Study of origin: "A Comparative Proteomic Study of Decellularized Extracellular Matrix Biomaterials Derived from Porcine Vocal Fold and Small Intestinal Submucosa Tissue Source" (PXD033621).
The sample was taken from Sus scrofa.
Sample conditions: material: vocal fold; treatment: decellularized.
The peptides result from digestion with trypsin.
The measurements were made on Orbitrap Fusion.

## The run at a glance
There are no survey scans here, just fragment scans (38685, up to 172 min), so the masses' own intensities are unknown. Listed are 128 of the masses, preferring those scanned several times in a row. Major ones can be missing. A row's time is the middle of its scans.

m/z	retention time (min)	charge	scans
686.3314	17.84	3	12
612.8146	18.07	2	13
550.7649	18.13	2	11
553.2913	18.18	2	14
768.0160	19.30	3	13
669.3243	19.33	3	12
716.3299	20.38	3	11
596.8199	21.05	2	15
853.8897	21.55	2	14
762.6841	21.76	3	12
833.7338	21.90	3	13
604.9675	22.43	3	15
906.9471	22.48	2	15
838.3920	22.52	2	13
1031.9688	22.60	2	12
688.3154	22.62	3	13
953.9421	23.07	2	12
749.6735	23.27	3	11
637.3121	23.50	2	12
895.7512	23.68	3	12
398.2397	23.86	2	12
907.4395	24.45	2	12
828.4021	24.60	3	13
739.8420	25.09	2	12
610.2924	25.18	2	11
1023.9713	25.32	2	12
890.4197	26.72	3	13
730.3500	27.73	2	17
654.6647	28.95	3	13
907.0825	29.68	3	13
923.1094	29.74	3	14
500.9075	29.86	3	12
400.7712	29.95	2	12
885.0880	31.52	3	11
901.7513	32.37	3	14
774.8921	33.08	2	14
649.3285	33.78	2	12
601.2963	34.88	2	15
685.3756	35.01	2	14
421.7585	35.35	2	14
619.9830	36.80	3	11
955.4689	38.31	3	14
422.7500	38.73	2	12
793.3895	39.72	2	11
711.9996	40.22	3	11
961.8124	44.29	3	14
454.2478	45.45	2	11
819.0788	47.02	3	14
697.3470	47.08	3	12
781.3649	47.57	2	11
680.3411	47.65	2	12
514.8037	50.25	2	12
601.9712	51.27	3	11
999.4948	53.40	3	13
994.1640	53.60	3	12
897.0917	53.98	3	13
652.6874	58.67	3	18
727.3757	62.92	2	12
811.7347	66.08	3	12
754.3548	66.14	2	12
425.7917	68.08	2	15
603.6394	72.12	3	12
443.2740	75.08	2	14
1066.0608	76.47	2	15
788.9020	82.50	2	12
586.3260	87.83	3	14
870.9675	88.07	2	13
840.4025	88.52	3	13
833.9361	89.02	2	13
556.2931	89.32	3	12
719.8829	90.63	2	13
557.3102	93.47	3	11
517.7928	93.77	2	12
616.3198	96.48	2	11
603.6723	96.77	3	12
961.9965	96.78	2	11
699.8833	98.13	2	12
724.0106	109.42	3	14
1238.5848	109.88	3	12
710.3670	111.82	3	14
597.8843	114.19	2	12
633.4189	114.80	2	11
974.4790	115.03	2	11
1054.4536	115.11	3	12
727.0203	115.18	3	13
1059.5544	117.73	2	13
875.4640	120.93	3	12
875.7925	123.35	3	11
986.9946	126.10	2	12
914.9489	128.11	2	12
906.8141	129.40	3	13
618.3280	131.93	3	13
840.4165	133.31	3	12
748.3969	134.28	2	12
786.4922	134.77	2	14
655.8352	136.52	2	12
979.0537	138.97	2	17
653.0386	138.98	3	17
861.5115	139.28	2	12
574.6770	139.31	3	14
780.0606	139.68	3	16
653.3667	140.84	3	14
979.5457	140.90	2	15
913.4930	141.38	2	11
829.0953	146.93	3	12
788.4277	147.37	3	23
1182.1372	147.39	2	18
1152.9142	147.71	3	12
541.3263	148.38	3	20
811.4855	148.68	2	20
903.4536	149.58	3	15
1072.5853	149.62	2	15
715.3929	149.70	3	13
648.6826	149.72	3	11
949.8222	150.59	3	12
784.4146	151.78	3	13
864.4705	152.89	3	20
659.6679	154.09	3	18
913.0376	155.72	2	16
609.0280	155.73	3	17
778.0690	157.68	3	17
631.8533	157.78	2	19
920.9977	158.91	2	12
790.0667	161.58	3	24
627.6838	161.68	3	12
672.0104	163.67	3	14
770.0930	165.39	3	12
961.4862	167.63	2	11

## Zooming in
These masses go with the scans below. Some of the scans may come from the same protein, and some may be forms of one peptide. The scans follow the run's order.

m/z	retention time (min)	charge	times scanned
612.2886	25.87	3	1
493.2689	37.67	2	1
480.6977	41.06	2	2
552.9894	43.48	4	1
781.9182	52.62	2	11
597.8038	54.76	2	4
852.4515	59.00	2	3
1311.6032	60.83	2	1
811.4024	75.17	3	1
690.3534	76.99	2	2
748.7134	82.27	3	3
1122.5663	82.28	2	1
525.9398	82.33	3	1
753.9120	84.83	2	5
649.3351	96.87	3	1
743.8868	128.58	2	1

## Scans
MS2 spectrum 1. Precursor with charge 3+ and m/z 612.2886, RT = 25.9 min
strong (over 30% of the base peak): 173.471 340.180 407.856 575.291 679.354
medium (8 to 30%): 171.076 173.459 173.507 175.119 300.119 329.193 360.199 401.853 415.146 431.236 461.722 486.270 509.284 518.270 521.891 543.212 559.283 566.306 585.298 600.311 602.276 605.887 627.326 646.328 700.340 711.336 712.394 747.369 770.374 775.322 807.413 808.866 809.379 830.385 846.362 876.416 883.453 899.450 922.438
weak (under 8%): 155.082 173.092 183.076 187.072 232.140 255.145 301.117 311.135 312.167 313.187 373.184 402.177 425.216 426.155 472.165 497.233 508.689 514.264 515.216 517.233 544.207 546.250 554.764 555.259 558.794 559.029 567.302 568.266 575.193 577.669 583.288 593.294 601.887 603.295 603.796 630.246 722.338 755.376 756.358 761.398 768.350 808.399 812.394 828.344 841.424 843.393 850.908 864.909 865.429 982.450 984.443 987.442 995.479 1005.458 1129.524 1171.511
Rank 1: AGNSLAASSAEETAGSAQGR
ID confidence: 99%
Identified fragments: 175.119 -> y1 +R; 232.140 -> y2 +G; 360.199 -> y3 +Q; 431.236 -> y4 +A; 518.270 -> y5 +S; 575.291 -> y6 +G; 646.328 -> y7 +A; 747.369 -> y8 +T; 876.416 -> y9 +E; 1005.458 -> y10 +E; 514.264 -> b6; 585.298 -> b7 +A; 987.442 -> y10-H2O; 425.216 -> b5-H2O; 497.233 -> b6-NH3; 568.266 -> b7-NH3; 812.394 -> b10-H2O; 1171.511 -> b13-H2O; 486.270 -> a6

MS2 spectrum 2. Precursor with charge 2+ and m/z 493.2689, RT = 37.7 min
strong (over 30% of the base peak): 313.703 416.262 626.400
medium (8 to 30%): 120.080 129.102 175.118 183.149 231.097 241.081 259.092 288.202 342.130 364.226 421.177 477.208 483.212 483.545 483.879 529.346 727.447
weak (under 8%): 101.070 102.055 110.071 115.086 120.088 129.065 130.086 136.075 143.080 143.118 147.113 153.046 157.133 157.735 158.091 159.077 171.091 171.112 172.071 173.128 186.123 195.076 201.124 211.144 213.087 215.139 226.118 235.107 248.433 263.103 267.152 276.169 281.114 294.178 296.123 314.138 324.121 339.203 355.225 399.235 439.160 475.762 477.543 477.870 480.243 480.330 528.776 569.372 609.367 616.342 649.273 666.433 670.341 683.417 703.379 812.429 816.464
Rank 1: EETPIQLR
ID confidence: 99%
Identified fragments: 175.118 -> y1 +R; 288.202 -> y2 +L; 416.262 -> y3 +Q; 529.346 -> y4 +I; 626.400 -> y5 +P; 313.703 -> y5++; 727.447 -> y6 +T; 364.226 -> y6++; 259.092 -> b2 +EE; 158.091 -> y1-NH3; 399.235 -> y3-NH3; 609.367 -> y5-NH3; 355.225 -> y6-H2O++; 241.081 -> b2-H2O; 342.130 -> b3-H2O; 102.055 -> a1; 231.097 -> a2; 183.149 -> internal-PI-CO; 211.144 -> internal-PI; 339.203 -> internal-PIQ; 101.070 -> immonium Q

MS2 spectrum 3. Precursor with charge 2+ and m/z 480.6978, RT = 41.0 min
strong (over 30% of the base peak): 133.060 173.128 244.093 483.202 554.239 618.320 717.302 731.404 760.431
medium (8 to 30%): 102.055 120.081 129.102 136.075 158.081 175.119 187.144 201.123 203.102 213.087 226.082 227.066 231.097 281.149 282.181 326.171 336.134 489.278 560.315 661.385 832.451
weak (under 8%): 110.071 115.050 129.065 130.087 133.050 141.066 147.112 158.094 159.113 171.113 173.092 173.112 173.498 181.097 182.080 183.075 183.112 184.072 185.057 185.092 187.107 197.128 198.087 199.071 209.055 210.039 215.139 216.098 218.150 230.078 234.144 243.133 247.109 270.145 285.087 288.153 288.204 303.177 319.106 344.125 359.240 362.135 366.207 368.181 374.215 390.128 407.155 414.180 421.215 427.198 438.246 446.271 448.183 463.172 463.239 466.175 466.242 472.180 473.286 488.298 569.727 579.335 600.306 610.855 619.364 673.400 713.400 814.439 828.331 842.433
Rank 1: DQYAFC[+58.0055]R
ID confidence: 98%
Identified fragments: 175.119 -> y1 +R; 336.134 -> y2 +C[+58.0055]; 483.202 -> y3 +F; 554.239 -> y4 +A; 717.302 -> y5 +Y; 244.093 -> b2 +DQ; 407.155 -> b3 +Y; 158.094 -> y1-NH3; 319.106 -> y2-NH3; 466.175 -> y3-NH3; 828.331 -> y6-NH3; 226.082 -> b2-H2O; 227.066 -> b2-NH3; 390.128 -> b3-NH3; 216.098 -> a2; 472.180 -> parent-NH3++; 120.081 -> immonium F; 136.075 -> immonium Y
Probably co-isolated: SISISVAGAR [z=2] - 201.123 -> b2; 288.153 -> b3; 303.177 -> y3; 374.215 -> y4; 473.286 -> y5; 560.315 -> y6; 673.400 -> y7; 760.431 -> y8

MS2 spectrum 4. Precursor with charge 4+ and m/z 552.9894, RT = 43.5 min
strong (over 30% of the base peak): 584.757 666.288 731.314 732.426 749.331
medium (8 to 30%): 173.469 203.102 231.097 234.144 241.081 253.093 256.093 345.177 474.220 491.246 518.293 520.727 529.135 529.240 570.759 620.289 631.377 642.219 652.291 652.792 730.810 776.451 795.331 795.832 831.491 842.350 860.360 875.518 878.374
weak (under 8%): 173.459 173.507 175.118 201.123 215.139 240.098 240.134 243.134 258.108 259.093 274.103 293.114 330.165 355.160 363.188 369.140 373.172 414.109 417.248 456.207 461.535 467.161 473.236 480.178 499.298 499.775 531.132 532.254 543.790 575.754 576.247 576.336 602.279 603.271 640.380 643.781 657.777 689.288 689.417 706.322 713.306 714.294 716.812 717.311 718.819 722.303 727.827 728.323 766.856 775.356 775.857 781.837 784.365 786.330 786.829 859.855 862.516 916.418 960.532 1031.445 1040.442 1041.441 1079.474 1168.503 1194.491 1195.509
Rank 1: HDC[+58.0055]DLLREQYEEEQESK
ID confidence: 99%
Identified fragments: 234.144 -> y2 +SK; 363.188 -> y3 +E; 491.246 -> y4 +Q; 620.289 -> y5 +E; 749.331 -> y6 +E; 878.374 -> y7 +E; 1041.441 -> y8 +Y; 727.827 -> y11++ +REQ; 784.365 -> y12++ +L; 253.093 -> b2 +HD; 414.109 -> b3 +C[+58.0055]; 529.135 -> b4 +D; 642.219 -> b5 +L; 456.207 -> b7++ +LR; 1040.442 -> b8 +E; 520.727 -> b8++; 1168.503 -> b9 +Q; 584.757 -> b9++; 666.288 -> b10++ +Y; 730.810 -> b11++ +E; 795.331 -> b12++ +E; 859.855 -> b13++ +E; 345.177 -> y3-H2O; 473.236 -> y4-H2O; 474.220 -> y4-NH3; 602.279 -> y5-H2O; 731.314 -> y6-H2O; 860.360 -> y7-H2O; 718.819 -> y11-H2O++; 775.356 -> y12-H2O++; 775.857 -> y12-NH3++; 575.754 -> b9-H2O++; 576.247 -> b9-NH3++; 657.777 -> b10-NH3++; 722.303 -> b11-NH3++; 786.330 -> b12-H2O++; 231.097 -> internal-EE-CO; 240.098 -> internal-EQ-H2O; 241.081 -> internal-EE-H2O; 258.108 -> internal-EQ; 259.093 -> internal-EE; 293.114 -> internal-YE; 728.323 -> y11++ M+1; 786.829 -> b12-H2O++ M+1; 795.832 -> b12++ M+1

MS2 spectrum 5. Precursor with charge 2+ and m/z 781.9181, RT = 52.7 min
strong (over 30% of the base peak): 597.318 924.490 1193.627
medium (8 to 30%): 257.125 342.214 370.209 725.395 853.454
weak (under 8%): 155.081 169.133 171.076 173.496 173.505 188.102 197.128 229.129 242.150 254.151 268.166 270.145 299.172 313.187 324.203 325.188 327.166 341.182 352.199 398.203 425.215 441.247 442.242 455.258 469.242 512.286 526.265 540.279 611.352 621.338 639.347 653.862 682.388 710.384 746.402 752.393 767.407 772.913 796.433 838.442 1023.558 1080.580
Rank 1: none found

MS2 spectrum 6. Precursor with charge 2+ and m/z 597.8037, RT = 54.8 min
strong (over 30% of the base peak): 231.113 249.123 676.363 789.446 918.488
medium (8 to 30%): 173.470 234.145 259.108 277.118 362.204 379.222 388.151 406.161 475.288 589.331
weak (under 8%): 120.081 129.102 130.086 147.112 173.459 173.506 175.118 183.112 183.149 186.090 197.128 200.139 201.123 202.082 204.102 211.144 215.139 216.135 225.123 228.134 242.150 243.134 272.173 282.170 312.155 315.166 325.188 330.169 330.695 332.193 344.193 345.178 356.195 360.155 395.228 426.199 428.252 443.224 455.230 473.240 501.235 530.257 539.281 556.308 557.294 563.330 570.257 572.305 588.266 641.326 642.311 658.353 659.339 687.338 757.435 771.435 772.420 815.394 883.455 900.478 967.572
Rank 1: EFEISNLQSK
ID confidence: 50%
Other candidates: EFELSNLQSK (50%)
Identified fragments for the leading candidate: 147.112 -> y1 +K; 234.145 -> y2 +S; 362.204 -> y3 +Q; 475.288 -> y4 +L; 589.331 -> y5 +N; 676.363 -> y6 +S; 789.446 -> y7 +I; 395.228 -> y7++; 918.488 -> y8 +E; 277.118 -> b2 +EF; 406.161 -> b3 +E; 129.102 -> y1-H2O; 130.086 -> y1-NH3; 216.135 -> y2-H2O; 344.193 -> y3-H2O; 345.178 -> y3-NH3; 572.305 -> y5-NH3; 658.353 -> y6-H2O; 659.339 -> y6-NH3; 330.169 -> y6-NH3++; 771.435 -> y7-H2O; 772.420 -> y7-NH3; 900.478 -> y8-H2O; 259.108 -> b2-H2O; 388.151 -> b3-H2O; 501.235 -> b4-H2O; 588.266 -> b5-H2O; 815.394 -> b7-H2O; 249.123 -> a2; 183.112 -> internal-IS-H2O; 200.139 -> internal-NL-CO; 201.123 -> internal-IS; 202.082 -> internal-SN; 215.139 -> internal-EI-CO; 225.123 -> internal-EI-H2O; 228.134 -> internal-NL; 242.150 -> internal-LQ; 243.134 -> internal-EI; 315.166 -> internal-ISN; 356.195 -> internal-NLQ; 428.252 -> internal-ISNL; 443.224 -> internal-SNLQ; 120.081 -> immonium F

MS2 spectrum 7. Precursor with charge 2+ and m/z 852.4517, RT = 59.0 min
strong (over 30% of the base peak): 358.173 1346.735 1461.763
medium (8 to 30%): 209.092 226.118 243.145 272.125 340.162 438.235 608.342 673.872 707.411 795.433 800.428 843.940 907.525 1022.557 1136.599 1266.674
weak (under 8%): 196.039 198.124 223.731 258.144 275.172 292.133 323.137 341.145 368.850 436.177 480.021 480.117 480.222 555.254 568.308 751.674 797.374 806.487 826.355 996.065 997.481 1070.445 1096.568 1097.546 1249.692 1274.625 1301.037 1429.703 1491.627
Rank 1: NKDPLNDTVVGLYQK
ID confidence: 99%
Identified fragments: 275.172 -> y2 +QK; 438.235 -> y3 +Y; 608.342 -> y5 +GL; 707.411 -> y6 +V; 806.487 -> y7 +V; 907.525 -> y8 +T; 1022.557 -> y9 +D; 1136.599 -> y10 +N; 1249.692 -> y11 +L; 1346.735 -> y12 +P; 673.872 -> y12++; 1461.763 -> y13 +D; 795.433 -> y14++ +K; 243.145 -> b2 +NK; 358.173 -> b3 +D; 568.308 -> b5 +PL; 797.374 -> b7 +ND; 1096.568 -> b10 +TVV; 1266.674 -> b12 +GL; 258.144 -> y2-NH3; 226.118 -> b2-NH3; 340.162 -> b3-H2O; 341.145 -> b3-NH3; 843.940 -> parent-NH3++

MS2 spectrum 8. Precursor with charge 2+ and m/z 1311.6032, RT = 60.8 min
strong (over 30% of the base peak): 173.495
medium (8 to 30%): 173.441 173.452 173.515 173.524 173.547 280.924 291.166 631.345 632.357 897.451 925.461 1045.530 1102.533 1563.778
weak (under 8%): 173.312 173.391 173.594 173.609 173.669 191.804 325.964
Rank 1: none found

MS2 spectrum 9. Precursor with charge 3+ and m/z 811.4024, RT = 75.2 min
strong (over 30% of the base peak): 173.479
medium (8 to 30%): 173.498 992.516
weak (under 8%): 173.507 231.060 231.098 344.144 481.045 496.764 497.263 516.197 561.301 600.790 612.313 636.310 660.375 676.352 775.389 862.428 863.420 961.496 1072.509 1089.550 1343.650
Rank 1: FTFHLEPEAQAAQVSDVPTTSR isolated at M+1
ID confidence: 90%
Identified fragments: 561.301 -> y5; 660.375 -> y6 +V; 862.428 -> y8 +SD; 961.496 -> y9 +V; 1089.550 -> y10 +Q; 775.389 -> b6; 1072.509 -> b9 +PEA; 600.790 -> b10++ +Q; 636.310 -> b11++ +A

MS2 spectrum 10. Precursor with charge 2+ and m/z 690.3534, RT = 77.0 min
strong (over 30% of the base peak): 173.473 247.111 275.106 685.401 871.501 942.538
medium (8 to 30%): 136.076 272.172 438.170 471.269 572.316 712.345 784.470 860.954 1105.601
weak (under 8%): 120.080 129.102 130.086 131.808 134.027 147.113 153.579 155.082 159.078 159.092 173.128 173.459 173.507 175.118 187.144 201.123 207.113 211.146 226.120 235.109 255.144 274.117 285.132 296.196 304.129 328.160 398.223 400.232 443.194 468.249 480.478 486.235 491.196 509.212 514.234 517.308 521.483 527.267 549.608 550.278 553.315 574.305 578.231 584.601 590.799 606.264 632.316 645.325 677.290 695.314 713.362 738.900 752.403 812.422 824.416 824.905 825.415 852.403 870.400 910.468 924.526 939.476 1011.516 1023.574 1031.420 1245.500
Rank 1: C[+58.0055]LYASVLTAQPR
ID confidence: 99%
Identified fragments: 175.118 -> y1 +R; 272.172 -> y2 +P; 400.232 -> y3 +Q; 471.269 -> y4 +A; 572.316 -> y5 +T; 685.401 -> y6 +L; 784.470 -> y7 +V; 871.501 -> y8 +S; 942.538 -> y9 +A; 1105.601 -> y10 +Y; 275.106 -> b2 +C[+58.0055]L; 438.170 -> b3 +Y; 509.212 -> b4 +A; 695.314 -> b6 +SV; 255.144 -> y2-NH3; 924.526 -> y9-H2O; 491.196 -> b4-H2O; 578.231 -> b5-H2O; 134.027 -> a1; 247.111 -> a2; 159.078 -> internal-AS; 207.113 -> internal-YA-CO; 226.120 -> internal-QP; 235.109 -> internal-YA; 136.076 -> immonium Y

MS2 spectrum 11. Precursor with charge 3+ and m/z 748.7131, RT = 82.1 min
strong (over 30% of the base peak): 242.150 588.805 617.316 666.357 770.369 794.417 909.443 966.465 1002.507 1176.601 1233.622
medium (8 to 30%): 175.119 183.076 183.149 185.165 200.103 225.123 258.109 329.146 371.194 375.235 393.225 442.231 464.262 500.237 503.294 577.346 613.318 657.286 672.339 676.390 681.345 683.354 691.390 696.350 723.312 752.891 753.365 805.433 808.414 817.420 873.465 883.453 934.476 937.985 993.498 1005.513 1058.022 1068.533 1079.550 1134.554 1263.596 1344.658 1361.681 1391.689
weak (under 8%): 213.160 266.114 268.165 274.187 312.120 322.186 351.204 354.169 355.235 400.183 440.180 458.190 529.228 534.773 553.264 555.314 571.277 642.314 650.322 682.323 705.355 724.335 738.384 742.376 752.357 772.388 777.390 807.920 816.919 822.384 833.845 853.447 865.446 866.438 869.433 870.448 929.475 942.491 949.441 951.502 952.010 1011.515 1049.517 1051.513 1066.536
Rank 1: AQEAEQLLQGPLGDQYQTVR
ID confidence: 99%
Identified fragments: 175.119 -> y1 +R; 274.187 -> y2 +V; 375.235 -> y3 +T; 503.294 -> y4 +Q; 666.357 -> y5 +Y; 794.417 -> y6 +Q; 909.443 -> y7 +D; 966.465 -> y8 +G; 1079.550 -> y9 +L; 1176.601 -> y10 +P; 588.805 -> y10++; 1233.622 -> y11 +G; 617.316 -> y11++; 1361.681 -> y12 +Q; 681.345 -> y12++; 200.103 -> b2 +AQ; 329.146 -> b3 +E; 400.183 -> b4 +A; 529.228 -> b5 +E; 657.286 -> b6 +Q; 770.369 -> b7 +L; 883.453 -> b8 +L; 1011.515 -> b9 +Q; 1068.533 -> b10 +G; 777.390 -> y6-NH3; 949.441 -> y8-NH3; 1344.658 -> y12-NH3; 672.339 -> y12-H2O++; 183.076 -> b2-NH3; 312.120 -> b3-NH3; 752.357 -> b7-H2O; 865.446 -> b8-H2O; 993.498 -> b9-H2O; 1051.513 -> b10-NH3; 742.376 -> a7; 258.109 -> internal-QE; 268.165 -> internal-GPL; 355.235 -> internal-QLL; 442.231 -> internal-AEQL; 458.190 -> internal-QEAE
Probably co-isolated: LQEEIQLKEEAENNLAAFR [z=3] - 242.150 -> b2; 322.186 -> y2; 371.194 -> b3; 393.225 -> y3; 464.262 -> y4; 500.237 -> b4; 577.346 -> y5; 613.318 -> b5; 691.390 -> y6; 805.433 -> y7; 934.476 -> y8; 1005.513 -> y9; 1134.554 -> y10; 1263.596 -> y11; 1391.689 -> y12

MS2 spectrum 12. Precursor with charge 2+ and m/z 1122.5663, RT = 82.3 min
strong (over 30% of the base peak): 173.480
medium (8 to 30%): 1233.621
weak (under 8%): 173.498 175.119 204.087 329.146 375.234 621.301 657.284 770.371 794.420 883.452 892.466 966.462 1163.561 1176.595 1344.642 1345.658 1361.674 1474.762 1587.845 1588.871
Same neutral mass as scan 11, in a different charge state and at about the same time. Shared peaks include that scan's b8, y1, y3, y6, y8, y10, y11 and y12.
Rank 1: AQEAEQLLQGPLGDQYQTVR
ID confidence: 99%
Identified fragments: 175.119 -> y1 +R; 375.234 -> y3 +TV; 794.420 -> y6 +QYQ; 966.462 -> y8 +GD; 1176.595 -> y10 +PL; 1233.621 -> y11 +G; 1361.674 -> y12 +Q; 1474.762 -> y13 +L; 1587.845 -> y14 +L; 329.146 -> b3 +AQE; 657.284 -> b6 +AEQ; 770.371 -> b7 +L; 883.452 -> b8 +L; 1344.642 -> y12-NH3

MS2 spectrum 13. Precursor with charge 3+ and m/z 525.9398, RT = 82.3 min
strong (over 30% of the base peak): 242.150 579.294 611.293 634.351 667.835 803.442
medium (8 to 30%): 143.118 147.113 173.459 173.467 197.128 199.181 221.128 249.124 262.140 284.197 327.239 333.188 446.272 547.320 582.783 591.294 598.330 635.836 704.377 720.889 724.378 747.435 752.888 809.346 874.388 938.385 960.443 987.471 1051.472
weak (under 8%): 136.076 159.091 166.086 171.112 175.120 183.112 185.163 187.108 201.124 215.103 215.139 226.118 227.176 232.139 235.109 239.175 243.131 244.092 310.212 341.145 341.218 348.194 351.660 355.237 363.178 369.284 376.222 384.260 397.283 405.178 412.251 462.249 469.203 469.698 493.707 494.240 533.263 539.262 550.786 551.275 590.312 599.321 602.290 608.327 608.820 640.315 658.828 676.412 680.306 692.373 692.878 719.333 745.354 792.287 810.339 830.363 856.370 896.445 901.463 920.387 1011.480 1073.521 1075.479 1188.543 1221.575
Rank 1: AGLLGLLEEM[+15.9949]RDDK
ID confidence: 99%
Identified fragments: 147.113 -> y1 +K; 262.140 -> y2 +D; 533.263 -> y4 +RD; 680.306 -> y5 +M[+15.9949]; 809.346 -> y6 +E; 405.178 -> y6++; 938.385 -> y7 +E; 469.698 -> y7++; 1051.472 -> y8 +L; 582.783 -> y9++ +L; 1221.575 -> y10 +G; 611.293 -> y10++; 667.835 -> y11++ +L; 724.378 -> y12++ +L; 752.888 -> y13++ +G; 242.150 -> b3 +AGL; 355.237 -> b4 +L; 412.251 -> b5 +G; 874.388 -> y7-CH4SO; 987.471 -> y8-CH4SO; 550.786 -> y9-CH4SO++; 579.294 -> y10-CH4SO++; 602.290 -> y10-H2O++; 635.836 -> y11-CH4SO++; 658.828 -> y11-H2O++; 692.373 -> y12-CH4SO++; 720.889 -> y13-CH4SO++; 327.239 -> a4; 384.260 -> a5; 284.197 -> internal-GLL; 341.218 -> internal-GLLG; 397.283 -> internal-LLGL

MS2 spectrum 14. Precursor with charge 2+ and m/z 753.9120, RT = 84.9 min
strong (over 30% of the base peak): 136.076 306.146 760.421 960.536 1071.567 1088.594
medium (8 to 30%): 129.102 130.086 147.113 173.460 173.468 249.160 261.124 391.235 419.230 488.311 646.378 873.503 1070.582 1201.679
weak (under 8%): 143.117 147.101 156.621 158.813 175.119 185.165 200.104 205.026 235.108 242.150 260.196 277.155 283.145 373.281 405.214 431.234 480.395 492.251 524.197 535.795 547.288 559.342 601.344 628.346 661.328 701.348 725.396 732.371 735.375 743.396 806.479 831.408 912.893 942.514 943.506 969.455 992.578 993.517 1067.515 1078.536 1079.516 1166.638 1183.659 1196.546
Rank 1: AAYLQSLNSADLLK
ID confidence: 99%
Identified fragments: 147.113 -> y1 +K; 260.196 -> y2 +L; 373.281 -> y3 +L; 488.311 -> y4 +D; 559.342 -> y5 +A; 646.378 -> y6 +S; 760.421 -> y7 +N; 873.503 -> y8 +L; 960.536 -> y9 +S; 1088.594 -> y10 +Q; 1201.679 -> y11 +L; 601.344 -> y11++; 306.146 -> b3 +AAY; 419.230 -> b4 +L; 547.288 -> b5 +Q; 129.102 -> y1-H2O; 130.086 -> y1-NH3; 743.396 -> y7-NH3; 943.506 -> y9-NH3; 1070.582 -> y10-H2O; 1071.567 -> y10-NH3; 535.795 -> y10-H2O++; 1183.659 -> y11-H2O; 391.235 -> a4; 235.108 -> internal-AY; 242.150 -> internal-LQ; 249.160 -> internal-YL-CO; 277.155 -> internal-YL; 405.214 -> internal-YLQ; 136.076 -> immonium Y

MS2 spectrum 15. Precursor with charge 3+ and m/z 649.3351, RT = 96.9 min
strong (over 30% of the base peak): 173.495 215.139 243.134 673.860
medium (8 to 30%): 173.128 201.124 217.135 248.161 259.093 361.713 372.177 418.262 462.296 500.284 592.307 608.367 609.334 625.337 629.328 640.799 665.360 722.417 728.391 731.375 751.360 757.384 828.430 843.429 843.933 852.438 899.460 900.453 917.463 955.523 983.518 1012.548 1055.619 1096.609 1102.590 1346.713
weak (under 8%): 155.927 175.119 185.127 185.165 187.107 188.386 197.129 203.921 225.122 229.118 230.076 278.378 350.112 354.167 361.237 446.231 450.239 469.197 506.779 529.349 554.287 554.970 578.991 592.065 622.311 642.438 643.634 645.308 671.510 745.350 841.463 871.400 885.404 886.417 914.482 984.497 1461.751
Rank 1: IEELDPFFNLHETITK
ID confidence: 99%
Identified fragments: 248.161 -> y2 +TK; 462.296 -> y4 +TI; 728.391 -> y6 +HE; 955.523 -> y8 +NL; 1102.590 -> y9 +F; 625.337 -> y10++ +F; 1346.713 -> y11 +P; 673.860 -> y11++; 1461.751 -> y12 +D; 731.375 -> y12++; 852.438 -> y14++ +EL; 243.134 -> b2 +IE; 372.177 -> b3 +E; 900.453 -> b15++; 843.429 -> y14-H2O++; 843.933 -> y14-NH3++; 225.122 -> b2-H2O; 354.167 -> b3-H2O; 215.139 -> a2; 201.124 -> internal-LD-CO; 229.118 -> internal-LD; 259.093 -> internal-EE

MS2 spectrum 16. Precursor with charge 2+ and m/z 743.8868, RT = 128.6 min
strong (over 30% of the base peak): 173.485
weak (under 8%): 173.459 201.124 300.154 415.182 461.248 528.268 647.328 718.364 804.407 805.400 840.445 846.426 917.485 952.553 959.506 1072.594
Rank 1: DLGELLQAWGAGTR
ID confidence: 90%
Identified fragments: 461.248 -> y5; 647.328 -> y6 +W; 718.364 -> y7 +A; 846.426 -> y8 +Q; 959.506 -> y9 +L; 1072.594 -> y10 +L; 415.182 -> b4; 528.268 -> b5 +L; 840.445 -> b8 +LQA; 201.124 -> a2

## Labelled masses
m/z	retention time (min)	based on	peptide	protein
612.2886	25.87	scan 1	AGNSLAASSAEETAGSAQGR	LAMB2
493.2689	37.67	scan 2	EETPIQLR	Telethonin (A0A8D0Q1X4)
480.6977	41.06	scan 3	DQYAFC[+58.0055]R	TRDN
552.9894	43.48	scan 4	HDC[+58.0055]DLLREQYEEEQESK	MYH2
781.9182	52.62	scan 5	unassigned	-
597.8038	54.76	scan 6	EFEISNLQSK (I or L uncertain)	MYH2
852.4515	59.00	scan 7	NKDPLNDTVVGLYQK	MYH2
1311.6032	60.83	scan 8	unassigned	-
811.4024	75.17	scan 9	FTFHLEPEAQAAQVSDVPTTSR isolated at M+1	CCDC22
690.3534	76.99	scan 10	C[+58.0055]LYASVLTAQPR	Elongation factor 2 (A0A8D1M3L4)
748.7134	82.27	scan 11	AQEAEQLLQGPLGDQYQTVR	LAMB2
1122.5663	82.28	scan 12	AQEAEQLLQGPLGDQYQTVR	LAMB2
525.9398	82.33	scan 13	AGLLGLLEEM[+15.9949]RDDK	MYH2
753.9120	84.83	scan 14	AAYLQSLNSADLLK	MYH2
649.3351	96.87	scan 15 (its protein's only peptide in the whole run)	IEELDPFFNLHETITK	N-acetylated alpha-linked acidic dipeptidase like 2 (A0A8D1L2T9) (rests on one peptide)
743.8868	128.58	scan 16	DLGELLQAWGAGTR	CCDC22

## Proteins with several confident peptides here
- Scans 1, 11 and 12: 2 peptides of Laminin subunit beta-2 (LAMB2, A0A8D0Q8X1). These scans cover residues 1763-1802 of its 1886 residues.
- Scans 4, 6, 7, 13 and 14: 5 peptides of Myosin-2 (MYH2, Q9TV63). These scans cover residues 387-400, 600-614, 771-784, 1088-1097 and 1342-1358 of its 1939 residues.
- Scans 9 and 16: 2 peptides of Coiled-coil domain-containing protein 22 (CCDC22, A0A8D1UY53). These scans cover residues 407-420 and 435-456 of its 825 residues.